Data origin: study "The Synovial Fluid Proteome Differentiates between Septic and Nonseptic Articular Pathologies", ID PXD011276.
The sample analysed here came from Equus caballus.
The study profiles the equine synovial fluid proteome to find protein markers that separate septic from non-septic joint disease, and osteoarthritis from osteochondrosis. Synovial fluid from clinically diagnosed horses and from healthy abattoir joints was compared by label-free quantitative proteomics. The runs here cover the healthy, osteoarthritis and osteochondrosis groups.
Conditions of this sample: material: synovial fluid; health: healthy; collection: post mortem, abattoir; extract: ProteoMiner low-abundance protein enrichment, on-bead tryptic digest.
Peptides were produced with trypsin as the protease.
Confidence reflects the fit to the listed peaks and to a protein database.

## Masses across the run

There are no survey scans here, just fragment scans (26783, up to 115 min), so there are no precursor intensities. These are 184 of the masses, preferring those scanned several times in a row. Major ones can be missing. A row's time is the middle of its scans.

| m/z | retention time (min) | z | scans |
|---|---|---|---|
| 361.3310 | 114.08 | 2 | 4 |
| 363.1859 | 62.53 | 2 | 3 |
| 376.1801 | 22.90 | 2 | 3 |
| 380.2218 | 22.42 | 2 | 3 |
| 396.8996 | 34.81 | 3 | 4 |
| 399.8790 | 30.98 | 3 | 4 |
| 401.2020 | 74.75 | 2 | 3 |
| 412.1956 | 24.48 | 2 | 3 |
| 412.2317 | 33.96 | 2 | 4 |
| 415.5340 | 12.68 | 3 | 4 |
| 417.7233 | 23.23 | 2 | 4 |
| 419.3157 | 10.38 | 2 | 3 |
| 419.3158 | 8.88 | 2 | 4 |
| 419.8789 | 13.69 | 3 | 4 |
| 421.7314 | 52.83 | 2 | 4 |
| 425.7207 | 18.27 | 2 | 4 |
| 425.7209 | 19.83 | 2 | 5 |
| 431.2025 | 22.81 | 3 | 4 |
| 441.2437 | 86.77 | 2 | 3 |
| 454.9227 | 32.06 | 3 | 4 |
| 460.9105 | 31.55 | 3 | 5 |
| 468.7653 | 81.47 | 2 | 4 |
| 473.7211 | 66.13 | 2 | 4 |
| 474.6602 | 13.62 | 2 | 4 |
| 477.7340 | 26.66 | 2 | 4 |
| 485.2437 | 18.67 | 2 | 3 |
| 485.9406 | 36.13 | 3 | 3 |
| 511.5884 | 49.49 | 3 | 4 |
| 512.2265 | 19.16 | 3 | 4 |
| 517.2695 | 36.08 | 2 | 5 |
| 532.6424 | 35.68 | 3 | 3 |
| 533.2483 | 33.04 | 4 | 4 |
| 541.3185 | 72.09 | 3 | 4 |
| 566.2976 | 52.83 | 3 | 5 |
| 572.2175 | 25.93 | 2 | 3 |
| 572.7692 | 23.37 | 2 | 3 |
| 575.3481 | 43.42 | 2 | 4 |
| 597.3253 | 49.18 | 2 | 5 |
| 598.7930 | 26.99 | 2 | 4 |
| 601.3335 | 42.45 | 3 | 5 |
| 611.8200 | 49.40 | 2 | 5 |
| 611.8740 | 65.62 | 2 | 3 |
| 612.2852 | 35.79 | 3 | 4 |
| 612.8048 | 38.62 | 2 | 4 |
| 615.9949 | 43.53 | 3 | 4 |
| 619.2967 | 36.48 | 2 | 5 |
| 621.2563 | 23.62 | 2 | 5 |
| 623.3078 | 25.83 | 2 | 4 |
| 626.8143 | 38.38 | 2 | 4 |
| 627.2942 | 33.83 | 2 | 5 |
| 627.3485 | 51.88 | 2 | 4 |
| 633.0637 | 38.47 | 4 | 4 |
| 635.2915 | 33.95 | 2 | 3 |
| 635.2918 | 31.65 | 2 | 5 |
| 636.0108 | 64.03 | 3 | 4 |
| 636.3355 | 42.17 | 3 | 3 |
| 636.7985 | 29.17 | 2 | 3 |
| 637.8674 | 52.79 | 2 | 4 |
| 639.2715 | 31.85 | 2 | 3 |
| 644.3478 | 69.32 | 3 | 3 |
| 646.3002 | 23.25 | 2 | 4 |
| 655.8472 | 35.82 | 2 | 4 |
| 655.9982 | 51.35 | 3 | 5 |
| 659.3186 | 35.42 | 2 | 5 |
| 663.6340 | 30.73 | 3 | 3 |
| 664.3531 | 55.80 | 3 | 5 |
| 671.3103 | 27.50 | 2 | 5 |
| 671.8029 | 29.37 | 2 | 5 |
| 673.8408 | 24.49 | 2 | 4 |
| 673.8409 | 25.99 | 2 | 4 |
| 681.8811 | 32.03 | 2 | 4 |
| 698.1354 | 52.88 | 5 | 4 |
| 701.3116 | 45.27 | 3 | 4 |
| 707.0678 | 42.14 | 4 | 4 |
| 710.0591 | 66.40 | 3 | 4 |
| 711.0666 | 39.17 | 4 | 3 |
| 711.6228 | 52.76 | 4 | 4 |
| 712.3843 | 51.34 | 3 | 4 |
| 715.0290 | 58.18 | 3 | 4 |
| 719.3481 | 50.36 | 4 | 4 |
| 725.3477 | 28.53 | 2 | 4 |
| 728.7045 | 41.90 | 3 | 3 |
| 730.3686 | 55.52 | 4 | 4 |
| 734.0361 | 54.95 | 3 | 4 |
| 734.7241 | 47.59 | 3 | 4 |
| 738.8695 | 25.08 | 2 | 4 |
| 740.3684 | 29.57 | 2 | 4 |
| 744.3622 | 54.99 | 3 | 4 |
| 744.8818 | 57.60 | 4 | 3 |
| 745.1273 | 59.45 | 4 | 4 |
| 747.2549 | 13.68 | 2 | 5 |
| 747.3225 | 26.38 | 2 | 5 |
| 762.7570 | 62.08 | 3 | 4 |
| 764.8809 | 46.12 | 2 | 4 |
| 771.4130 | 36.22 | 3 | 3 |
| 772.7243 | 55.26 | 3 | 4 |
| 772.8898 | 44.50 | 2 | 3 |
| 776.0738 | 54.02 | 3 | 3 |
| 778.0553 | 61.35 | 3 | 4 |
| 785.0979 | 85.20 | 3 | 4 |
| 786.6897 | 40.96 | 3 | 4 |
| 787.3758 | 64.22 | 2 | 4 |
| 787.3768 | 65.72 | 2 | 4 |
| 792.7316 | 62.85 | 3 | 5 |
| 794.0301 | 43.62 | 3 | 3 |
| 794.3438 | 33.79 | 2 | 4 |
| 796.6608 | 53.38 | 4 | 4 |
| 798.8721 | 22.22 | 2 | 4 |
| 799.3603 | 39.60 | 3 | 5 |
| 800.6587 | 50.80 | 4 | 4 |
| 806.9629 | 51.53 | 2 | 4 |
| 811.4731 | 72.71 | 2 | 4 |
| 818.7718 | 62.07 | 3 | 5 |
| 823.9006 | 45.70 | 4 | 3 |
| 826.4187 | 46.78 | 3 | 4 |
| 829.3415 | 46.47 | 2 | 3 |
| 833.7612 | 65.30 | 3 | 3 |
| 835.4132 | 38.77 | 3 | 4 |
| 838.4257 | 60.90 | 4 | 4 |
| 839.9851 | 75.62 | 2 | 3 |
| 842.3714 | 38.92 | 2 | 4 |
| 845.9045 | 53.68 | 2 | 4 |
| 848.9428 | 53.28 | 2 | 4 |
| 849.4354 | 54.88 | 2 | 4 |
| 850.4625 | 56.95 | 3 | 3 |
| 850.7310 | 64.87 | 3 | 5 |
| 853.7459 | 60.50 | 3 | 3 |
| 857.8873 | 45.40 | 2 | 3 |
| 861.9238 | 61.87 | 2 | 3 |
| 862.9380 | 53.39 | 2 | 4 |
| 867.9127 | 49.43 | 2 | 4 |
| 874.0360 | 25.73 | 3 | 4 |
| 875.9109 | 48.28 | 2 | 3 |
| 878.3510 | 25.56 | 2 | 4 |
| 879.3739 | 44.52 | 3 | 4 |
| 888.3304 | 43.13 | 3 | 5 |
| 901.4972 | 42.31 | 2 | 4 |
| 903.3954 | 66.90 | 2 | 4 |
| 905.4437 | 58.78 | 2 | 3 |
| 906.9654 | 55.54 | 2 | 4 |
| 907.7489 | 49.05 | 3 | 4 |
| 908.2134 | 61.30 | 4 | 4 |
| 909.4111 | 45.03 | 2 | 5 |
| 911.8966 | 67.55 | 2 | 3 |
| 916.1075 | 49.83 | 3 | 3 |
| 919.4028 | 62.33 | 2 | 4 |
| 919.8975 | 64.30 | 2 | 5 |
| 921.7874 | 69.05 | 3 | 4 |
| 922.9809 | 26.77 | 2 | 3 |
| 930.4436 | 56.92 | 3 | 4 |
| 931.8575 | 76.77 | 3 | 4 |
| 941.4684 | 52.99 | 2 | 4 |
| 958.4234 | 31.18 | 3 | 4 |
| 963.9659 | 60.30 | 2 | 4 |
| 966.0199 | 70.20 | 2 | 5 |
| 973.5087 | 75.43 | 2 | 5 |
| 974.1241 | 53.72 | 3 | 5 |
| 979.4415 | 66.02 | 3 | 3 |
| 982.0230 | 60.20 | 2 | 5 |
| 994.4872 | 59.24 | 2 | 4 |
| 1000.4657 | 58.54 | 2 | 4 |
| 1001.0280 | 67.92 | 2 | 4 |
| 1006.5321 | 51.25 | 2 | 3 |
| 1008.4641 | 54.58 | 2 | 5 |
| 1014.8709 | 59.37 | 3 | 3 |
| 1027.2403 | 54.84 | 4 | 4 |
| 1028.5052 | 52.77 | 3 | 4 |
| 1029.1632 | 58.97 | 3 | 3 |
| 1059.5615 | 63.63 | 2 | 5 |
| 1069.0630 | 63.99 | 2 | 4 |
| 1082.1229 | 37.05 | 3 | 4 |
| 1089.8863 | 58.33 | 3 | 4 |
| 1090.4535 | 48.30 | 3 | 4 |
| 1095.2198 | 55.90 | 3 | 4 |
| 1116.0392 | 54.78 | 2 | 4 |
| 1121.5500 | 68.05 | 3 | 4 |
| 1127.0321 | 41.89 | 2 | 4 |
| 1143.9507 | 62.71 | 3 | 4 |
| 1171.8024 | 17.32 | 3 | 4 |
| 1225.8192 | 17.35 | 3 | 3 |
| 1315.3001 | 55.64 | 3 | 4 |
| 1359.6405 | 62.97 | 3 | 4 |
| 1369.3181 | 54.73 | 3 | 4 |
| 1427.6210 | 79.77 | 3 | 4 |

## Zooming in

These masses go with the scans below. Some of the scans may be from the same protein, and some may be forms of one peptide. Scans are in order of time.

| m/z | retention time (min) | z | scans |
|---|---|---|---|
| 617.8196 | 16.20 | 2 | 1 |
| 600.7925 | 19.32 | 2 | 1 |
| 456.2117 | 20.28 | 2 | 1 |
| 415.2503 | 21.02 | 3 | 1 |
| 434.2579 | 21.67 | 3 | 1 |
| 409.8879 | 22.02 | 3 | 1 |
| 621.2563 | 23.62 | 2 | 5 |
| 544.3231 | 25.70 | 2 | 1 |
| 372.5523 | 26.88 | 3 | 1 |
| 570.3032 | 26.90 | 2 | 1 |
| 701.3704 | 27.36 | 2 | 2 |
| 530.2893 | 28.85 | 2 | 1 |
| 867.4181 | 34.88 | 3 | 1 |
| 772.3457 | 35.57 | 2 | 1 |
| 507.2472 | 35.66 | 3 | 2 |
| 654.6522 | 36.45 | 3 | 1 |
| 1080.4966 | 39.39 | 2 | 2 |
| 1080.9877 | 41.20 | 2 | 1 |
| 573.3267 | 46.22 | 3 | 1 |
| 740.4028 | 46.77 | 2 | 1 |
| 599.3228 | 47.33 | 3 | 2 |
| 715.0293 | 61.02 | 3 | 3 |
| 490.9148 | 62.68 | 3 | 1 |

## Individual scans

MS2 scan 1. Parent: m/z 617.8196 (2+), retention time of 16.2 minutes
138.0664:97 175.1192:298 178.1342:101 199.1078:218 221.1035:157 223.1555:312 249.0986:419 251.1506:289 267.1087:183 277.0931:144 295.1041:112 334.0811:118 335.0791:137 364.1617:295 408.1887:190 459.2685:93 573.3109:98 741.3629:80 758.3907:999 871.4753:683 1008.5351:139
Peptide matches:
  PEHLGQNGVQR [0.99]
Explained peaks:
| m/z | ion |
|---|---|
| 758.3907 | y7 |
| 871.4753 | y8 |
| 249.0986 | EH-H2O internal |
| 223.1555 | HL-CO internal |
| 175.1192 | y1 |
| 364.1617 | b3 |
| 251.1506 | HL internal |
| 199.1078 | a2 |
| 267.1087 | EH internal |
| 1008.5351 | y9 |
| 573.3109 | y5 |
| 459.2685 | y4 |
| 741.3629 | y7-NH3 |

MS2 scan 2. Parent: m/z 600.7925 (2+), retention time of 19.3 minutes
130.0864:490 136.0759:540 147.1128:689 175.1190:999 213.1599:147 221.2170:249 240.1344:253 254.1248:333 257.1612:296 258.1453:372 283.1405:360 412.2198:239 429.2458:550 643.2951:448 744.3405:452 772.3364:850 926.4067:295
Peptide matches:
  [+57.0215]-NRWEEPGQK [0.50]
  NRWE[+57.0215]EPGQK [0.25]
Explained peaks for the leading candidate:
| m/z | ion |
|---|---|
| 772.3364 | b5 |
| 147.1128 | y1 |
| 429.2458 | y4 |
| 130.0864 | y1-NH3 |
| 744.3405 | a5 |
| 643.2951 | b4 |
| 258.1453 | y2-NH3 |
| 283.1405 | PGQ internal |
| 257.1612 | y2-H2O |
| 926.4067 | b7 |
| 412.2198 | y4-NH3 |

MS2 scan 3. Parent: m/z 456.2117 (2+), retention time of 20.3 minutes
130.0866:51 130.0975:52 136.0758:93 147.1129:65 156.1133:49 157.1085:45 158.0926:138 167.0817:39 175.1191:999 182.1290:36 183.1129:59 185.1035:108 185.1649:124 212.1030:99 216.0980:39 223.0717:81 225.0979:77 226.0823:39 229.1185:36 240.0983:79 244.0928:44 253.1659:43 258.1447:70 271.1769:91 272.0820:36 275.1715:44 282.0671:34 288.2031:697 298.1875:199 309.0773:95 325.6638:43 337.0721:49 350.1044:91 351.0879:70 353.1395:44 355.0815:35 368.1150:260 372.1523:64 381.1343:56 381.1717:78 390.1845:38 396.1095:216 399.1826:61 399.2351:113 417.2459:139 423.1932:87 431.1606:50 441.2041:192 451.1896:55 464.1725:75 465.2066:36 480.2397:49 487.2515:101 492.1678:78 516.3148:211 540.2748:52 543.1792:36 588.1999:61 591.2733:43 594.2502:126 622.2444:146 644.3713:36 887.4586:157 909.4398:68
Peptide matches:
  NEQVEIR with an aluminium ion in place of three protons (+23.958 Da); the site is not settled [0.90]
Explained peaks:
| m/z | ion |
|---|---|
| 175.1191 | y1 |
| 288.2031 | y2 |
| 368.1150 | a3 |
| 396.1095 | b3 |
| 516.3148 | y4 |
| 417.2459 | y3 |
| 158.0926 | y1-NH3 |
| 399.2351 | y3-H2O |
| 271.1769 | y2-NH3 |
| 381.1343 | E[+23.9581]QV internal |
| 157.1085 | y1-H2O |
| 390.1845 | y6-H2O^2+ |
| 644.3713 | y5 |
| 229.1185 | VE internal |
| 282.0671 | E[+23.9581]Q internal |

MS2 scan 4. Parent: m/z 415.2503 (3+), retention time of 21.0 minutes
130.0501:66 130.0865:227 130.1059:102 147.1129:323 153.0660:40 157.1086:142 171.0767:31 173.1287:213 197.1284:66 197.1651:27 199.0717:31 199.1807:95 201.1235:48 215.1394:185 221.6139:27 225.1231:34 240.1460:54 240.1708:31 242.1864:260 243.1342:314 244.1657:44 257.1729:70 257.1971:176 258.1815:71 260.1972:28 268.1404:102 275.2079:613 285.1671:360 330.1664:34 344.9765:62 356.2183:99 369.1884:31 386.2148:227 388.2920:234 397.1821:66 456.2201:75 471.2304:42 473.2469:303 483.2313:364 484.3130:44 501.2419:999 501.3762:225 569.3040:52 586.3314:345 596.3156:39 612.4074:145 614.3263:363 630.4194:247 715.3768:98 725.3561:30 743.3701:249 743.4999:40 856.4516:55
Peptide matches:
  RQESLELIKK [0.99]
Explained peaks:
| m/z | ion |
|---|---|
| 501.2419 | b4 |
| 275.2079 | y2 |
| 483.2313 | b4-H2O |
| 614.3263 | b5 |
| 285.1671 | b2 |
| 586.3314 | a5 |
| 147.1129 | y1 |
| 243.1342 | LE internal |
| 473.2469 | a4 |
| 242.1864 | IK internal |
| 743.3701 | b6 |
| 630.4194 | y5 |
| 388.2920 | y3 |
| 386.2148 | a3 |
| 130.0865 | y1-NH3 |
| 501.3762 | y4 |
| 173.1287 | SL-CO internal |
| 215.1394 | LE-CO internal |
| 257.1971 | y2-H2O |
| 612.4074 | y5-H2O |
| 268.1404 | b2-NH3 |
| 356.2183 | LEL internal |
| 715.3768 | a6 |
| 258.1815 | y2-NH3 |
| 257.1729 | a2 |
| 397.1821 | b3-NH3 |
| 856.4516 | b7 |
| 201.1235 | SL internal |
| 484.3130 | ELIK internal |
| 743.4999 | y6 |
| 596.3156 | b5-H2O |
| 330.1664 | ESL internal |
| 225.1231 | LE-H2O internal |
| 725.3561 | b6-H2O |

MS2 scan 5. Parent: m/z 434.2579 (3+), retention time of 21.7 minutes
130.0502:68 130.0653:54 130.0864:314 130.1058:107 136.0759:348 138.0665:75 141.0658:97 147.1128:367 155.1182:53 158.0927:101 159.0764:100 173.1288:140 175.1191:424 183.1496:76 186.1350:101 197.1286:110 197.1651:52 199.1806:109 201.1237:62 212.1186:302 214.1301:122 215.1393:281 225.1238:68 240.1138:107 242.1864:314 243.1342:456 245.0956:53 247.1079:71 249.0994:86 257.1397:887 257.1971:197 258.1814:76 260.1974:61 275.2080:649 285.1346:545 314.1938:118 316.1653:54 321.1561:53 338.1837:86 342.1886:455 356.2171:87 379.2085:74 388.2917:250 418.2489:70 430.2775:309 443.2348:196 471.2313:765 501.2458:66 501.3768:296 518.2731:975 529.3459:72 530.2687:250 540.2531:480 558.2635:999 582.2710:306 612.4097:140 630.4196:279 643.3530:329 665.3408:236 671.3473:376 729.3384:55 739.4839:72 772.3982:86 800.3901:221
Relative to scan 4, this peptide measures about 57.02 Da heavier. The peaks in common include scan 4's y1, y2, y3, y4 and y5. Moved by the same mass: scan 4's b2 to 342.1886, b4 to 558.2635, b5 to 671.3473, b6 to 800.3901.
Peptide matches:
  [+57.0215]-RQESLELIKK [0.85]
Explained peaks:
| m/z | ion |
|---|---|
| 558.2635 | b4 |
| 471.2313 | b3 |
| 275.2080 | y2 |
| 540.2531 | b4-H2O |
| 243.1342 | LE internal |
| 342.1886 | b2 |
| 671.3473 | b5 |
| 147.1128 | y1 |
| 643.3530 | a5 |
| 130.0864 | y1-NH3 |
| 242.1864 | IK internal |
| 501.3768 | y4 |
| 215.1393 | LE-CO internal |
| 630.4196 | y5 |
| 388.2917 | y3 |
| 530.2687 | a4 |
| 800.3901 | b6 |
| 257.1971 | y2-H2O |
| 443.2348 | a3 |
| 173.1288 | SL-CO internal |
| 612.4097 | y5-H2O |
| 214.1301 | b1 |
| 314.1938 | a2 |
| 186.1350 | a1 |
| 356.2171 | LEL internal |
| 772.3982 | a6 |
| 258.1814 | y2-NH3 |
| 225.1238 | LE-H2O internal |
| 201.1237 | SL internal |

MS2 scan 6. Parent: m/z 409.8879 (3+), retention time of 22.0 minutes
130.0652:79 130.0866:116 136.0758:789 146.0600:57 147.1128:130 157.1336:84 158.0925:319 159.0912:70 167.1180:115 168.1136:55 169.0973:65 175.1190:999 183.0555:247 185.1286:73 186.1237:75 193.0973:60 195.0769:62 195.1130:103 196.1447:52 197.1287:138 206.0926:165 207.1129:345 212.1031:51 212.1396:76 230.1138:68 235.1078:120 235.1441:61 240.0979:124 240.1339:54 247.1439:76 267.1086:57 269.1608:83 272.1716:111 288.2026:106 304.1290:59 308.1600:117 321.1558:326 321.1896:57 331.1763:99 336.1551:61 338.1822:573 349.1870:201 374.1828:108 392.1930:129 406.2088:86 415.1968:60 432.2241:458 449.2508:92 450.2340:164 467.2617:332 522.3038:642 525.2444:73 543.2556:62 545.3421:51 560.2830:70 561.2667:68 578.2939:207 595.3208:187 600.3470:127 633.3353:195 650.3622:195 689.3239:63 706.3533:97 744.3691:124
Peptide matches:
  KGYTQQLAYR [0.99]
Explained peaks:
| m/z | ion |
|---|---|
| 175.1190 | y1 |
| 136.0758 | imm Y |
| 522.3038 | y4 |
| 338.1822 | y2 |
| 432.2241 | b4-H2O |
| 207.1129 | AY-CO internal |
| 321.1558 | y2-NH3 |
| 158.0925 | y1-NH3 |
| 578.2939 | b5 |
| 349.1870 | b3 |
| 650.3622 | y5 |
| 633.3353 | y5-NH3 |
| 450.2340 | b4 |
| 392.1930 | y3-NH3 |
| 235.1078 | AY internal |
| 331.1763 | b3-H2O |
| 706.3533 | b6 |
| 157.1336 | LA-CO internal |
| 186.1237 | b2 |
| 185.1286 | LA internal |
| 560.2830 | b5-H2O |
| 230.1138 | TQ internal |
| 561.2667 | b5-NH3 |
| 169.0973 | b2-NH3 |
| 689.3239 | b6-NH3 |
| 321.1896 | a3 |
| 168.1136 | b2-H2O |
| 212.1031 | TQ-H2O internal |

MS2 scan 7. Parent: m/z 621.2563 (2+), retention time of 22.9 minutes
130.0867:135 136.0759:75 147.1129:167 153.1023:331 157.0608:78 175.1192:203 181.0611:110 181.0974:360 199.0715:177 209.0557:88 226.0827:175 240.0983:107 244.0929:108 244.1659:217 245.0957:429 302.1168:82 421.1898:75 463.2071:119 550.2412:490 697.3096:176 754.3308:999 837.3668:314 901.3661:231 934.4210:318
Peptide matches:
  ENPM[+15.9949]GFSC[+57.0215]QR [0.99]
Explained peaks:
| m/z | ion |
|---|---|
| 754.3308 | y6 |
| 550.2412 | y4 |
| 245.0957 | PM[+15.9949] internal |
| 934.4210 | y8-CH4SO |
| 837.3668 | y7-CH4SO |
| 901.3661 | y7 |
| 175.1192 | y1 |
| 697.3096 | y5 |
| 226.0827 | b2-H2O |
| 463.2071 | y3 |
| 244.0929 | b2 |
| 302.1168 | PM[+15.9949]G internal |

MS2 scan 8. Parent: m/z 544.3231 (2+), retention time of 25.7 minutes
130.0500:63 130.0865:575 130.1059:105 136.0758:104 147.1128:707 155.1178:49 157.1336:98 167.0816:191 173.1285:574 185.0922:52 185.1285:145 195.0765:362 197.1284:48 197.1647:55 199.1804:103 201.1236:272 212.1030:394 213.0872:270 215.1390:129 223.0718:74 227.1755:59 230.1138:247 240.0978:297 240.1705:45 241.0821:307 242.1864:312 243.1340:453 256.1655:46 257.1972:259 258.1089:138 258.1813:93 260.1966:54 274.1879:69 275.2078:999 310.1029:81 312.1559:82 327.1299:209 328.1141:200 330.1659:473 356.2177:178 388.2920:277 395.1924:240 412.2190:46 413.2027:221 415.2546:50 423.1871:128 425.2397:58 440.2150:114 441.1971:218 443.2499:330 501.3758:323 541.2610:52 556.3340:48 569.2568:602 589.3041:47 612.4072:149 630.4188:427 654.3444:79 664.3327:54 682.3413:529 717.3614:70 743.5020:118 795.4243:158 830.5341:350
Relative to scan 4, this peptide measures about 156.10 Da lighter. The peaks in common include that scan's y1, y2, y3, y4, y5 and y6.
Peptide matches:
  QESLELIKK [0.99]
Explained peaks:
| m/z | ion |
|---|---|
| 275.2078 | y2 |
| 147.1128 | y1 |
| 569.2568 | b5-H2O |
| 130.0865 | y1-NH3 |
| 173.1285 | SL-CO internal |
| 682.3413 | b6-H2O |
| 330.1659 | ESL internal |
| 243.1340 | LE internal |
| 630.4188 | y5 |
| 830.5341 | y7 |
| 443.2499 | SLEL internal |
| 501.3758 | y4 |
| 242.1864 | IK internal |
| 241.0821 | b2-NH3 |
| 240.0978 | b2-H2O |
| 388.2920 | y3 |
| 201.1236 | SL internal |
| 257.1972 | y2-H2O |
| 230.1138 | a2 |
| 441.1971 | b4-NH3 |
| 327.1299 | b3-H2O |
| 328.1141 | b3-NH3 |
| 356.2177 | LEL internal |
| 795.4243 | b7-H2O |
| 612.4072 | y5-H2O |
| 258.1089 | b2 |
| 215.1390 | LE-CO internal |
| 743.5020 | y6 |
| 440.2150 | b4-H2O |
| 199.1804 | LI-CO internal |
| 258.1813 | y2-NH3 |
| 312.1559 | ESL-H2O internal |
| 227.1755 | LI internal |

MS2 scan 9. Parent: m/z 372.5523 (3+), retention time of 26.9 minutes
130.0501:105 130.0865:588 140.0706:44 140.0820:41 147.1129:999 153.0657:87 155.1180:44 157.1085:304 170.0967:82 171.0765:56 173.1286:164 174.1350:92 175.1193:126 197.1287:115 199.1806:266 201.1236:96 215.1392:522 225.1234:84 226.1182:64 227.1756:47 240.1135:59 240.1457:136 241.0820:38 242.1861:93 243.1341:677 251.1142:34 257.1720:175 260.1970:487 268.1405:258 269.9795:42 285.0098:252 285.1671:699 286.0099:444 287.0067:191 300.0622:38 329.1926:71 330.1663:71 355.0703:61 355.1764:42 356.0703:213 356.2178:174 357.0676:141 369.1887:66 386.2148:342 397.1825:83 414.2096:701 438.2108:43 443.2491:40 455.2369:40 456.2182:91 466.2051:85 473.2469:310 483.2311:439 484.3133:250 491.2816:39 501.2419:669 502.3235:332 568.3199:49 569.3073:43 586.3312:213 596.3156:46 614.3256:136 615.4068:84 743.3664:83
Against scan 4, this peptide measures about 128.09 Da lighter. The peaks in common include scan 4's b2, b4, b5, b6 and y1. Moved by the same mass: scan 4's y3 to 260.1970 (y2 here), y5 to 502.3235 (y4 here), y6 to 615.4068 (y5 here).
Peptide matches:
  RQESLELIK [0.99]
Explained peaks:
| m/z | ion |
|---|---|
| 147.1129 | y1 |
| 414.2096 | b3 |
| 285.1671 | b2 |
| 243.1341 | LE internal |
| 501.2419 | b4 |
| 130.0865 | y1-NH3 |
| 215.1392 | LE-CO internal |
| 260.1970 | y2 |
| 483.2311 | b4-H2O |
| 386.2148 | a3 |
| 502.3235 | y4 |
| 473.2469 | a4 |
| 199.1806 | LI-CO internal |
| 268.1405 | b2-NH3 |
| 484.3133 | y4-H2O |
| 586.3312 | a5 |
| 257.1720 | a2 |
| 356.2178 | LEL internal |
| 173.1286 | SL-CO internal |
| 614.3256 | b5 |
| 201.1236 | SL internal |
| 242.1861 | y2-H2O |
| 225.1234 | LE-H2O internal |
| 615.4068 | y5 |
| 397.1825 | b3-NH3 |
| 743.3664 | b6 |
| 330.1663 | ESL internal |
| 227.1756 | LI internal |
| 596.3156 | b5-H2O |
| 443.2491 | SLEL internal |

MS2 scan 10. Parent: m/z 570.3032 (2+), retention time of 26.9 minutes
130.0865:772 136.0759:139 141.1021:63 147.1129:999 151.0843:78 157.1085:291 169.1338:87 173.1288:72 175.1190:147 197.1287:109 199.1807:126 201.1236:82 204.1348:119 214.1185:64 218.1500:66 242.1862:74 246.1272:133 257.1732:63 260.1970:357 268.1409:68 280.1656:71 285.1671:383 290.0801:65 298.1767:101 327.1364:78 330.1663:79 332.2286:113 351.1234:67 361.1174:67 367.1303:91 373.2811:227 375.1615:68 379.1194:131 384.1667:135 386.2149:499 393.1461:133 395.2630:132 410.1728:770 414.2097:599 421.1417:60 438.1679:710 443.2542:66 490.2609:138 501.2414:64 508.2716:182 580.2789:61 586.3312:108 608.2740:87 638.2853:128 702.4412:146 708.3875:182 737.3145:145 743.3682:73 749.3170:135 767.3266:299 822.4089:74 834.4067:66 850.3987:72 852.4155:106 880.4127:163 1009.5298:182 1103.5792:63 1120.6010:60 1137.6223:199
Relative to scan 9, this peptide measures about 23.96 Da heavier. Recurring here: scan 9's b2, b3, b4, y1 and y2. Shifted by that mass: scan 9's b6 to 767.3266.
Peptide matches:
  RQESLELIK + an aluminium ion in place of three protons (+23.958 Da) (site open) [0.90]
Explained peaks:
| m/z | ion |
|---|---|
| 147.1129 | y1 |
| 130.0865 | y1-NH3 |
| 414.2097 | b3 |
| 386.2149 | a3 |
| 285.1671 | b2 |
| 260.1970 | y2 |
| 767.3266 | b6 |
| 373.2811 | y3 |
| 508.2716 | y4-H2O |
| 708.3875 | y6-H2O |
| 880.4127 | b7 |
| 384.1667 | b6^2+ |
| 749.3170 | b6-H2O |
| 852.4155 | a7 |
| 201.1236 | SL internal |
| 330.1663 | ESL internal |
| 242.1862 | y2-H2O |
| 173.1288 | SL-CO internal |
| 268.1409 | b2-NH3 |
| 375.1615 | b6-H2O^2+ |
| 501.2414 | b4 |
| 257.1732 | a2 |

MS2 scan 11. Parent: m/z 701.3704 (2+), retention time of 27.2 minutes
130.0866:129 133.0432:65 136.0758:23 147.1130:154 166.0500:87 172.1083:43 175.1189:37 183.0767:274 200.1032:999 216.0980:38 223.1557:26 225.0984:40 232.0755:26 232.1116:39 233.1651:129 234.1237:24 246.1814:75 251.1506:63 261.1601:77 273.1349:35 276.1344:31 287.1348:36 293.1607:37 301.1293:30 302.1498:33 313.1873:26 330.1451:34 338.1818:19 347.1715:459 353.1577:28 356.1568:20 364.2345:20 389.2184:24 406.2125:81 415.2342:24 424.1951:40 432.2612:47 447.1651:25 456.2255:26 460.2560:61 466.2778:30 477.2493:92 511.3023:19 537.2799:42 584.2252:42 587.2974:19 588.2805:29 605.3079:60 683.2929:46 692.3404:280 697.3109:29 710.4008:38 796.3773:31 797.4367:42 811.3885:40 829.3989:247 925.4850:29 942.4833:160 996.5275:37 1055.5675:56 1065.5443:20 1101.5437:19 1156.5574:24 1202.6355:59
Peptide matches:
  AQFILHSQAC[+57.0215]VK [0.99]
Explained peaks:
| m/z | ion |
|---|---|
| 200.1032 | b2 |
| 347.1715 | b3 |
| 692.3404 | y6 |
| 183.0767 | b2-NH3 |
| 829.3989 | y7 |
| 942.4833 | y8 |
| 147.1130 | y1 |
| 130.0866 | y1-NH3 |
| 233.1651 | FI-CO internal |
| 477.2493 | y4 |
| 406.2125 | y3 |
| 261.1601 | FI internal |
| 246.1814 | y2 |
| 133.0432 | imm C(cam) |
| 251.1506 | LH internal |
| 460.2560 | b4 |
| 605.3079 | y5 |
| 1202.6355 | y10 |
| 1055.5675 | y9 |
| 432.2612 | a4 |
| 172.1083 | a2 |
| 797.4367 | b7 |
| 225.0984 | HS internal |
| 811.3885 | y7-H2O |
| 424.1951 | HSQA internal |
| 710.4008 | b6 |
| 216.0980 | SQ internal |
| 996.5275 | b9 |
| 287.1348 | SQA internal |
| 330.1451 | b3-NH3 |
| 276.1344 | QF internal |
| 925.4850 | b8 |
| 588.2805 | y5-NH3 |
| 353.1577 | HSQ internal |
| 232.0755 | AC[+57.0215] internal |
| 223.1557 | LH-CO internal |
| 447.1651 | SQAC[+57.0215] internal |
| 1156.5574 | b10 |
| 389.2184 | QFI internal |
| 364.2345 | ILH internal |
| 511.3023 | FILH internal |
| 338.1818 | LHS internal |

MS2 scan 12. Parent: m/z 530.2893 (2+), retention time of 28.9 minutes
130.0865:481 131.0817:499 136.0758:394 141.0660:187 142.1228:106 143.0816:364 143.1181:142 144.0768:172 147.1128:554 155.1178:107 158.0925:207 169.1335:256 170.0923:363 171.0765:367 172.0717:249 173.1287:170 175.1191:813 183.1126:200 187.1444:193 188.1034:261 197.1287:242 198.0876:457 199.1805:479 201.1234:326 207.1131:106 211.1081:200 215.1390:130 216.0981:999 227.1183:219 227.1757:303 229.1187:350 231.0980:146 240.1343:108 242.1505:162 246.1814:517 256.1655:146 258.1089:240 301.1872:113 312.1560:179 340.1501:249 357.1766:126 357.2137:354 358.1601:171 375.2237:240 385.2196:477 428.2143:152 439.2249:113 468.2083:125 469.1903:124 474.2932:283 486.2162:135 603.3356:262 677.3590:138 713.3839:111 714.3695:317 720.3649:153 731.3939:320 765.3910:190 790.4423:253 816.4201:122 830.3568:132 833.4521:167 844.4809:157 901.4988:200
Peptide matches:
  [+57.0215]-TGLQEVEVK [0.85]
Explained peaks:
| m/z | ion |
|---|---|
| 216.0981 | b2 |
| 147.1128 | y1 |
| 246.1814 | y2 |
| 131.0817 | a1 |
| 130.0865 | y1-NH3 |
| 198.0876 | b2-H2O |
| 357.2137 | y3-H2O |
| 731.3939 | y6 |
| 714.3695 | y6-NH3 |
| 474.2932 | y4 |
| 603.3356 | y5 |
| 188.1034 | a2 |
| 340.1501 | EVE-H2O internal |
| 375.2237 | y3 |
| 901.4988 | y8 |
| 358.1601 | EVE internal |
| 844.4809 | y7 |
| 428.2143 | GLQE internal |
| 486.2162 | QEVE internal |
| 357.1766 | QEV internal |
| 301.1872 | a3 |
| 713.3839 | y6-H2O |

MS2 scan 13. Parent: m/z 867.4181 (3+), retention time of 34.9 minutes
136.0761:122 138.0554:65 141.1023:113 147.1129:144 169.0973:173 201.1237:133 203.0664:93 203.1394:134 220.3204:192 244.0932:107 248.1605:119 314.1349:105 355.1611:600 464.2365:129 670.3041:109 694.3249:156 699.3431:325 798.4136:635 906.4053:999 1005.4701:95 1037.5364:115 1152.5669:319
Peptide matches:
  GVQREEVPAADLSDQVPDTESETK [0.90]
Explained peaks:
| m/z | ion |
|---|---|
| 906.4053 | y8 |
| 798.4136 | b7 |
| 355.1611 | PAAD internal |
| 699.3431 | b6 |
| 1152.5669 | b11 |
| 169.0973 | PA internal |
| 694.3249 | y6 |
| 147.1129 | y1 |
| 201.1237 | LS internal |
| 464.2365 | y4 |
| 248.1605 | y2 |
| 1037.5364 | b10 |
| 141.1023 | PA-CO internal |
| 244.0932 | DQ internal |
| 314.1349 | PDT internal |
| 1005.4701 | y9 |
| 203.0664 | SD internal |

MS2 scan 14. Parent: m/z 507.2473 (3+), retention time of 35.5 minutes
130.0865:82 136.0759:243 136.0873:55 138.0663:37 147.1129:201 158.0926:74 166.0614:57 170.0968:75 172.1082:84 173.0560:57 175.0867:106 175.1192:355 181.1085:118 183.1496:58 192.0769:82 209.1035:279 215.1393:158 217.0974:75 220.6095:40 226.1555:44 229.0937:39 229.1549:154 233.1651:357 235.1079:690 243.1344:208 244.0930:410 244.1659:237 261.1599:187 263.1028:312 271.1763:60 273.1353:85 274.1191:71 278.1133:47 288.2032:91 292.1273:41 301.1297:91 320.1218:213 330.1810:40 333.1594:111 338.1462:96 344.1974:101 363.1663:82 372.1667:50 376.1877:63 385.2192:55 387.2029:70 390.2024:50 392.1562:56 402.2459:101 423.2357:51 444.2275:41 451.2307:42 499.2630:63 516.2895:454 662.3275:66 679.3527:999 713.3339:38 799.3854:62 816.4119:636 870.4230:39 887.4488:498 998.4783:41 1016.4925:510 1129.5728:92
Peptide matches:
  AGDFLEAHYNNLR [0.99]
Explained peaks:
| m/z | ion |
|---|---|
| 679.3527 | y5 |
| 235.1079 | DF-CO internal |
| 816.4119 | y6 |
| 1016.4925 | y8 |
| 887.4488 | y7 |
| 516.2895 | y4 |
| 244.0930 | b3 |
| 233.1651 | FL-CO internal |
| 175.1192 | y1 |
| 263.1028 | DF internal |
| 209.1035 | AH internal |
| 136.0759 | imm Y |
| 320.1218 | GDF internal |
| 243.1344 | LE internal |
| 261.1599 | FL internal |
| 215.1393 | LE-CO internal |
| 181.1085 | AH-CO internal |
| 402.2459 | y3 |
| 338.1462 | EAH internal |
| 1129.5728 | y9 |
| 301.1297 | HY internal |
| 288.2032 | y2 |
| 273.1353 | HY-CO internal |
| 158.0926 | y1-NH3 |
| 662.3275 | y5-NH3 |
| 376.1877 | DFL internal |
| 499.2630 | y4-NH3 |
| 799.3854 | y6-NH3 |
| 271.1763 | y2-NH3 |
| 173.0560 | GD internal |
| 392.1562 | YNN internal |
| 385.2192 | y3-NH3 |
| 390.2024 | FLE internal |
| 372.1667 | AHY internal |
| 278.1133 | YN internal |
| 451.2307 | LEAH internal |
| 444.2275 | y7^2+ |
| 998.4783 | y8-H2O |
| 229.0937 | NN internal |
| 870.4230 | y7-NH3 |

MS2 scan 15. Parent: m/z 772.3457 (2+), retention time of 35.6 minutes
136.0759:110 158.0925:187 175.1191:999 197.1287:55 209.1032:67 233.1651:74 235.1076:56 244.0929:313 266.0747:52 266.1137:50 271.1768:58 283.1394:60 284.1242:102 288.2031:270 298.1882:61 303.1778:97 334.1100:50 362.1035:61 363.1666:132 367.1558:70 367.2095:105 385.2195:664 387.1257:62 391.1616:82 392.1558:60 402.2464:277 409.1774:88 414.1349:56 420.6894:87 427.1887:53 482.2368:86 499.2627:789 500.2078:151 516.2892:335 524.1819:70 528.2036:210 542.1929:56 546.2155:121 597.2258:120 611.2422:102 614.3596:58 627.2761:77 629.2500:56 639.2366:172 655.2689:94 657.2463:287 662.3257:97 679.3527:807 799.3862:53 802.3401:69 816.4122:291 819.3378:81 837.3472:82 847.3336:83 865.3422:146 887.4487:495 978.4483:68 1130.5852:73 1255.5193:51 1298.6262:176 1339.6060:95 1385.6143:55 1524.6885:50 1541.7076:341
Relative to scan 14, this peptide measures about 23.96 Da heavier. Recurring here: scan 14's b3, y1, y2, y3, y4, y5, y6 and y7.
Peptide matches:
  AGDFLEAHYNNLR plus an aluminium ion in place of three protons (+23.958 Da), site not determined [0.90]
Explained peaks:
| m/z | ion |
|---|---|
| 175.1191 | y1 |
| 679.3527 | y5 |
| 499.2627 | y4-NH3 |
| 385.2195 | y3-NH3 |
| 887.4487 | y7 |
| 516.2892 | y4 |
| 244.0929 | b3 |
| 816.4122 | y6 |
| 657.2463 | b6 |
| 402.2464 | y3 |
| 288.2031 | y2 |
| 158.0925 | y1-NH3 |
| 639.2366 | b6-H2O |
| 865.3422 | b8 |
| 363.1666 | a4 |
| 136.0759 | imm Y |
| 662.3257 | y5-NH3 |
| 847.3336 | b8-H2O |
| 391.1616 | b4 |
| 837.3472 | a8 |
| 209.1032 | AH internal |
| 362.1035 | E[+23.9581]AH internal |
| 392.1558 | YNN internal |
| 271.1768 | y2-NH3 |
| 629.2500 | a6 |
| 799.3862 | y6-NH3 |

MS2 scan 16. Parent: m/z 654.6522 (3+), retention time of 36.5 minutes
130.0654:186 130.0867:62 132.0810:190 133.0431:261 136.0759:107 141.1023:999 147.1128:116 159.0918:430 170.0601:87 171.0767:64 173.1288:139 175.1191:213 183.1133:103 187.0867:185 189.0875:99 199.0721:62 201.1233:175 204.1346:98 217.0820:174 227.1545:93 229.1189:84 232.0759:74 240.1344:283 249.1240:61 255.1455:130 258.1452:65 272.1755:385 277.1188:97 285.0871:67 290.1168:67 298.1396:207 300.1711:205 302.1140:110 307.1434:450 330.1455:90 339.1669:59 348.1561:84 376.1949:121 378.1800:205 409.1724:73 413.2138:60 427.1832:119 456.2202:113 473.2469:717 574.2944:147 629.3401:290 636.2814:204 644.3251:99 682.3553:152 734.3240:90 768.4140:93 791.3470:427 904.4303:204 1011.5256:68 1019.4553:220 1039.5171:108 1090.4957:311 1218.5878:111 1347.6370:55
Peptide matches:
  IWDTVEKADIGC[+57.0215]TPGSGR [0.99]
Explained peaks:
| m/z | ion |
|---|---|
| 473.2469 | y5 |
| 159.0918 | imm W |
| 791.3470 | y8 |
| 272.1755 | a2 |
| 1090.4957 | y11 |
| 133.0431 | imm C(cam) |
| 1019.4553 | y10 |
| 175.1191 | y1 |
| 300.1711 | b2 |
| 904.4303 | y9 |
| 574.2944 | y6 |
| 376.1949 | y4 |
| 456.2202 | y5-NH3 |
| 1218.5878 | y12 |
| 734.3240 | y7 |
| 1347.6370 | y13 |

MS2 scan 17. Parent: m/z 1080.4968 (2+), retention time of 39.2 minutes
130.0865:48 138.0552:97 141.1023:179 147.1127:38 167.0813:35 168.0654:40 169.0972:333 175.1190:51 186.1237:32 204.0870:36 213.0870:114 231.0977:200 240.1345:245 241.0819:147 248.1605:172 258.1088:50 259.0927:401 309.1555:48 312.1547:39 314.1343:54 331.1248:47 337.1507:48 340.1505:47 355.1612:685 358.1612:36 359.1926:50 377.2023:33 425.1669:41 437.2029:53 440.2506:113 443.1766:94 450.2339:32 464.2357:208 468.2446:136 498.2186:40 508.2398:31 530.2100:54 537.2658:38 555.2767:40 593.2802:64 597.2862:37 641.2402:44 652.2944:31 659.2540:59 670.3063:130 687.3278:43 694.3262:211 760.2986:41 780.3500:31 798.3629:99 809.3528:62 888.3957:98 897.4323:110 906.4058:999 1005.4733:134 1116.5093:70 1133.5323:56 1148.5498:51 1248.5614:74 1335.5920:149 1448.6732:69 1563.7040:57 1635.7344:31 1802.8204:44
Against scan 13, this peptide measures about 440.25 Da lighter. The peaks in common include scan 13's y1, y2, y4, y6, y8 and y9. Moved by the same mass: scan 13's b6 to 259.0927 (b2 here), b7 to 358.1612 (b3 here), b10 to 597.2862 (b6 here).
Peptide matches:
  EEVPAADLSDQVPDTESETK [0.99]
Explained peaks:
| m/z | ion |
|---|---|
| 906.4058 | y8 |
| 355.1612 | PAAD internal |
| 259.0927 | b2 |
| 169.0972 | PA internal |
| 240.1345 | PAA internal |
| 694.3262 | y6 |
| 464.2357 | y4 |
| 231.0977 | a2 |
| 141.1023 | PA-CO internal |
| 248.1605 | y2 |
| 1335.5920 | y12 |
| 241.0819 | b2-H2O |
| 468.2446 | PAADL internal |
| 1005.4733 | y9 |
| 213.0870 | PD internal |
| 888.3957 | y8-H2O |
| 443.1766 | PDTE internal |
| 1248.5614 | y11 |
| 1116.5093 | y10-NH3 |
| 1448.6732 | y13 |
| 593.2802 | y5 |
| 809.3528 | y7 |
| 659.2540 | PDTESE internal |
| 1563.7040 | y14 |
| 1133.5323 | y10 |
| 314.1343 | PDT internal |
| 530.2100 | PDTES internal |
| 437.2029 | b4-H2O |
| 359.1926 | y3-H2O |
| 258.1088 | AAD internal |
| 130.0865 | y1-NH3 |
| 340.1505 | b3-H2O |
| 331.1248 | SDQ internal |
| 1802.8204 | y17 |
| 555.2767 | PAADLS internal |
| 312.1547 | VPD internal |
| 147.1127 | y1 |
| 597.2862 | b6 |
| 358.1612 | b3 |
| 377.2023 | y3 |
| 508.2398 | b5-H2O |

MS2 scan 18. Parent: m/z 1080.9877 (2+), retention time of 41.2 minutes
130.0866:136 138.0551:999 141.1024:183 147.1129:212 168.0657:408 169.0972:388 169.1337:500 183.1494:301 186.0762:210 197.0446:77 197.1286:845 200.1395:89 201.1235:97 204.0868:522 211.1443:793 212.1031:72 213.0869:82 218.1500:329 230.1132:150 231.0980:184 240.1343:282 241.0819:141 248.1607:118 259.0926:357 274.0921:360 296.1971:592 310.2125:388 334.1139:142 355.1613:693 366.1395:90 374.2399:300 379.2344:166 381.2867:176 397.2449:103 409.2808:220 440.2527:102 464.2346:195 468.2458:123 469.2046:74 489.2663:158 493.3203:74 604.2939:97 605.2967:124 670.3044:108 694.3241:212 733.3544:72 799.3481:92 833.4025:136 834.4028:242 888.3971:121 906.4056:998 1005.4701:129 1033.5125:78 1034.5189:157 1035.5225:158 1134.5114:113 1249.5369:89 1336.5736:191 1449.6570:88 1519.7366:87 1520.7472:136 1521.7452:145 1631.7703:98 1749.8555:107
Against scan 17, the neutral mass is about 0.98 Da heavier. Recurring here: scan 17's b2, y1, y2, y4, y6, y8 and y9. Shifted by that mass: scan 17's y10 to 1134.5114, y11 to 1249.5369, y12 to 1336.5736, y13 to 1449.6570.
Peptide matches:
  EEVPAADLSDQ[+0.9840]VPDTESETK [0.99]
Explained peaks:
| m/z | ion |
|---|---|
| 906.4056 | y8 |
| 355.1613 | PAAD internal |
| 259.0926 | b2 |
| 240.1343 | PAA internal |
| 147.1129 | y1 |
| 694.3241 | y6 |
| 464.2346 | y4 |
| 1336.5736 | y12 |
| 231.0980 | a2 |
| 241.0819 | b2-H2O |
| 130.0866 | y1-NH3 |
| 1005.4701 | y9 |
| 468.2458 | PAADL internal |
| 888.3971 | y8-H2O |
| 248.1607 | y2 |
| 1134.5114 | y10 |
| 1249.5369 | y11 |
| 1449.6570 | y13 |

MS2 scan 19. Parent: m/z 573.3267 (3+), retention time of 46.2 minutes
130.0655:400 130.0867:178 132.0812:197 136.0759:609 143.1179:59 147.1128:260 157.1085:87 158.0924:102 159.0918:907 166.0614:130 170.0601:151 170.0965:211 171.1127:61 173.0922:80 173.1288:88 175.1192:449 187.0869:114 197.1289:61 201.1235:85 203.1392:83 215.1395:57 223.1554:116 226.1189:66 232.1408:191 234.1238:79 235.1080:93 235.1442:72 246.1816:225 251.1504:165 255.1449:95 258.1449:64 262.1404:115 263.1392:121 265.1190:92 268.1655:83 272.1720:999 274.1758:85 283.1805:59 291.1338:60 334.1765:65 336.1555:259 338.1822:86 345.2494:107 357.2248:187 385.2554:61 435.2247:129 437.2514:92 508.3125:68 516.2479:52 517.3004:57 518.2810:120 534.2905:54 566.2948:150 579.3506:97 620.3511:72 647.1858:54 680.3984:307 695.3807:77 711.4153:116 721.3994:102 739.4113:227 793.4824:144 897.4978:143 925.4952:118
Peptide matches:
  LSRPPSTWLTAYVVK [0.99]
Explained peaks:
| m/z | ion |
|---|---|
| 159.0918 | imm W |
| 136.0759 | imm Y |
| 680.3984 | y6 |
| 147.1128 | y1 |
| 336.1555 | TAY internal |
| 739.4113 | b7 |
| 246.1816 | y2 |
| 357.2248 | b3 |
| 130.0867 | y1-NH3 |
| 793.4824 | y7 |
| 897.4978 | a8 |
| 435.2247 | TAYV internal |
| 925.4952 | b8 |
| 711.4153 | a7 |
| 345.2494 | y3 |
| 721.3994 | b7-H2O |
| 579.3506 | y5 |
| 437.2514 | b4-NH3 |
| 173.1288 | y3^2+ |
| 201.1235 | b2 |
| 620.3511 | b6-H2O |
| 508.3125 | y4 |
| 334.1765 | AYV internal |

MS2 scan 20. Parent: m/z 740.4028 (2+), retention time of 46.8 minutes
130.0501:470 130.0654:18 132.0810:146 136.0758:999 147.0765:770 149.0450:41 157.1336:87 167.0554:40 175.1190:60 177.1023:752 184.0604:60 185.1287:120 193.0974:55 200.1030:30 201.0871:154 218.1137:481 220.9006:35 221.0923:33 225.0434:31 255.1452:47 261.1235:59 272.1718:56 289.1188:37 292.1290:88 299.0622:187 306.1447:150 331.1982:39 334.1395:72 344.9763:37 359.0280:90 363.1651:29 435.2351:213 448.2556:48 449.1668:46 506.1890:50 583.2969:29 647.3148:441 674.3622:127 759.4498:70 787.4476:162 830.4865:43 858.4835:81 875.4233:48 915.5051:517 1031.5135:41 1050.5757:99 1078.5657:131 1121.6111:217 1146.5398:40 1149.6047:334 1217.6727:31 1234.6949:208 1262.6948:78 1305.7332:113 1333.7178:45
Peptide matches:
  RPYSVAIAGYALAQ [0.99]
Explained peaks:
| m/z | ion |
|---|---|
| 136.0758 | imm Y |
| 147.0765 | y1 |
| 915.5051 | b9 |
| 218.1137 | y2 |
| 130.0501 | y1-NH3 |
| 1149.6047 | b11 |
| 1121.6111 | a11 |
| 1234.6949 | a12 |
| 787.4476 | b7 |
| 201.0871 | y2-NH3 |
| 1078.5657 | b10 |
| 674.3622 | b6 |
| 185.1287 | AI internal |
| 1305.7332 | a13 |
| 1050.5757 | a10 |
| 292.1290 | AGY internal |
| 157.1336 | AI-CO internal |
| 858.4835 | b8 |
| 1262.6948 | b12 |
| 759.4498 | a7 |
| 261.1235 | PY internal |
| 193.0974 | GY-CO internal |
| 1333.7178 | b13 |
| 830.4865 | a8 |
| 331.1982 | y3 |
| 221.0923 | GY internal |
| 200.1030 | y2-H2O |
| 363.1651 | AGYA internal |

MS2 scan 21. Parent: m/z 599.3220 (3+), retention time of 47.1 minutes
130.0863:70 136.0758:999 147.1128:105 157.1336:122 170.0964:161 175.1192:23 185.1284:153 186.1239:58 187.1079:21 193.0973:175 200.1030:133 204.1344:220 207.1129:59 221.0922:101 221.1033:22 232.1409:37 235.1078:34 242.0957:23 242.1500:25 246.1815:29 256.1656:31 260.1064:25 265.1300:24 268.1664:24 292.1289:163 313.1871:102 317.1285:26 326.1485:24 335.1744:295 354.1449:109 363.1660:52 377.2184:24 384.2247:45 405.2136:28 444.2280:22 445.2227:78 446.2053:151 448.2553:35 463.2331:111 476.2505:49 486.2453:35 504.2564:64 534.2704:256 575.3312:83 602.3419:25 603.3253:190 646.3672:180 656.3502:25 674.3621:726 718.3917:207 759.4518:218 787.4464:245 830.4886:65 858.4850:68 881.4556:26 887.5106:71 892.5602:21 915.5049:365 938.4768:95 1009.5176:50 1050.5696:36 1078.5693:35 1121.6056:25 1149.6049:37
Relative to scan 20, the neutral mass is about 316.15 Da heavier. Shared peaks include scan 20's b6, b7, b8, b9, b10 and b11. Shifted by that mass: scan 20's y1 to 463.2331 (y4 here), y2 to 534.2704 (y5 here).
Peptide matches:
  RPYSVAIAGYALAQMGK [0.99]
Explained peaks:
| m/z | ion |
|---|---|
| 136.0758 | imm Y |
| 674.3621 | b6 |
| 915.5049 | b9 |
| 335.1744 | y3 |
| 534.2704 | y5 |
| 787.4464 | b7 |
| 204.1344 | y2 |
| 759.4518 | a7 |
| 718.3917 | y7 |
| 603.3253 | b5 |
| 646.3672 | a6 |
| 193.0973 | GY-CO internal |
| 292.1289 | AGY internal |
| 185.1284 | AI internal |
| 446.2053 | y4-NH3 |
| 200.1030 | AQ internal |
| 157.1336 | AI-CO internal |
| 463.2331 | y4 |
| 147.1128 | y1 |
| 313.1871 | LAQ internal |
| 221.0922 | GY internal |
| 938.4768 | y9 |
| 575.3312 | a5 |
| 445.2227 | y4-H2O |
| 887.5106 | a9 |
| 130.0863 | y1-NH3 |
| 858.4850 | b8 |
| 830.4886 | a8 |
| 504.2564 | b4 |
| 207.1129 | YA-CO internal |
| 186.1239 | y2-H2O |
| 363.1660 | AGYA internal |
| 1009.5176 | y10 |
| 384.2247 | ALAQ internal |
| 1149.6049 | b11 |
| 1050.5696 | a10 |
| 486.2453 | b4-H2O |
| 1078.5693 | b10 |
| 235.1078 | YA internal |
| 256.1656 | AIA internal |
| 405.2136 | IAGY internal |
| 317.1285 | QMG internal |
| 881.4556 | y8 |
| 260.1064 | QM internal |
| 656.3502 | b6-H2O |
| 1121.6056 | a11 |
| 242.1500 | IAG internal |
| 444.2280 | LAQM internal |
| 187.1079 | y2-NH3 |

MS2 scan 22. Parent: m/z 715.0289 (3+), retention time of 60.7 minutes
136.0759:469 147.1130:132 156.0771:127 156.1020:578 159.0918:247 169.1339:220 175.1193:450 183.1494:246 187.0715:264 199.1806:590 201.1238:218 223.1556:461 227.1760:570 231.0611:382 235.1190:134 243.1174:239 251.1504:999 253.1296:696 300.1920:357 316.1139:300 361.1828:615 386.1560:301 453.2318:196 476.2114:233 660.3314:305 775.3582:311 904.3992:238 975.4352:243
Peptide matches:
  ILLQGTPVAQM[+15.9949]AEDAIDGER [0.90]
Explained peaks:
| m/z | ion |
|---|---|
| 361.1828 | y3 |
| 199.1806 | a2 |
| 227.1760 | b2 |
| 175.1193 | y1 |
| 775.3582 | y7 |
| 660.3314 | y6 |
| 316.1139 | AED internal |
| 975.4352 | y9 |
| 904.3992 | y8 |
| 476.2114 | y4 |

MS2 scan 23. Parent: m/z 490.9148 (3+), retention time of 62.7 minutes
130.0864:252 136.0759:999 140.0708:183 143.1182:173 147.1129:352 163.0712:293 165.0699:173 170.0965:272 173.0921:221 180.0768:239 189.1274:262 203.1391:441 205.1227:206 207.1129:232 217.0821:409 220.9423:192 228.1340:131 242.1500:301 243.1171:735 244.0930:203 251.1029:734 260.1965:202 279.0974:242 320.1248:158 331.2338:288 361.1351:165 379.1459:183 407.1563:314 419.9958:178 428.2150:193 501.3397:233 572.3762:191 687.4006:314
Peptide matches:
  DYAGVFMDAGLALK [0.99]
Explained peaks:
| m/z | ion |
|---|---|
| 136.0759 | imm Y |
| 251.1029 | a2 |
| 147.1129 | y1 |
| 687.4006 | y7 |
| 407.1563 | b4 |
| 242.1500 | AGL internal |
| 331.2338 | y3 |
| 130.0864 | y1-NH3 |
| 279.0974 | b2 |
| 501.3397 | y5 |
| 244.0930 | DAG internal |
| 260.1965 | y2 |
| 572.3762 | y6 |
| 228.1340 | AGV internal |

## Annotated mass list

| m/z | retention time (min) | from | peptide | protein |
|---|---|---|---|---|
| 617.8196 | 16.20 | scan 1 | PEHLGQNGVQR | Complement C3 (A0A9L0RG95) |
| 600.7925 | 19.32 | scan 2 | [+57.0215]-NRWEEPGQK (only a guess) | Complement C3 (A0A9L0RG95), if the peptide is right |
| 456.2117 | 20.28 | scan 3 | NEQVEIR, carrying an aluminium ion in place of three protons (+23.958 Da) at an undetermined site | Complement C3 (A0A9L0RG95) |
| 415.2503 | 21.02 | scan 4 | RQESLELIKK | Complement C3 (A0A9L0RG95) |
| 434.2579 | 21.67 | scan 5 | [+57.0215]-RQESLELIKK | Complement C3 (A0A9L0RG95) |
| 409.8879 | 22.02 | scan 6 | KGYTQQLAYR | Complement C3 (A0A9L0RG95) |
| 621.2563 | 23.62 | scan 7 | ENPM[+15.9949]GFSC[+57.0215]QR | Complement C3 (A0A9L0RG95) |
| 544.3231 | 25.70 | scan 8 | QESLELIKK | Complement C3 (A0A9L0RG95) |
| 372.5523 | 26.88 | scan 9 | RQESLELIK | Complement C3 (A0A9L0RG95) |
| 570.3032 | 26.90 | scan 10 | RQESLELIK with an aluminium ion in place of three protons (+23.958 Da) (unlocalised) | Complement C3 (A0A9L0RG95) |
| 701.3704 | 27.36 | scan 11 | AQFILHSQAC[+57.0215]VK | Complement C3 (A0A9L0RG95) |
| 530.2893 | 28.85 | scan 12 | [+57.0215]-TGLQEVEVK | Complement C3 (A0A9L0RG95) |
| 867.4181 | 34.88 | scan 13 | GVQREEVPAADLSDQVPDTESETK | Complement C3 (A0A9L0RG95) |
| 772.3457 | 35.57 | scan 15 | AGDFLEAHYNNLR, carrying an aluminium ion in place of three protons (+23.958 Da) at an undetermined site | Complement C3 (A0A9L0RG95) |
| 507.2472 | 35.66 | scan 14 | AGDFLEAHYNNLR | Complement C3 (A0A9L0RG95) |
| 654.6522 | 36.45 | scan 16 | IWDTVEKADIGC[+57.0215]TPGSGR | Complement C3 (A0A9L0RG95) |
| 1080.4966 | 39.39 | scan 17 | EEVPAADLSDQVPDTESETK | Complement C3 (A0A9L0RG95) |
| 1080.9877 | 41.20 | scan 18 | EEVPAADLSDQ[+0.9840]VPDTESETK | Complement C3 (A0A9L0RG95) |
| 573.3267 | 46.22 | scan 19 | LSRPPSTWLTAYVVK | Complement C3 (A0A9L0RG95) |
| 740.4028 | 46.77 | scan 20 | RPYSVAIAGYALAQ | Complement C3 (A0A9L0RG95) |
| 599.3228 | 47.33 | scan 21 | RPYSVAIAGYALAQMGK | Complement C3 (A0A9L0RG95) |
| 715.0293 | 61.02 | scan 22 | ILLQGTPVAQM[+15.9949]AEDAIDGER | Complement C3 (A0A9L0RG95) |
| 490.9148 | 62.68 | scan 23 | DYAGVFMDAGLALK | Complement C3 (A0A9L0RG95) |

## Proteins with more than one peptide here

- Scans 1, 3, 4, 5, 6, 7, 8, 9, 10, 11, 12, 13, 14, 15, 16, 17, 18, 19, 20, 21, 22 and 23: 18 peptides of Complement C3 (C3, A0A9L0RG95). These scans cover residues 688-719, 773-782, 784-795, 915-921, 978-986, 1022-1072, 1115-1133, 1143-1157 and 1245-1274 of its 1736 residues. Scan 2 may belong here too.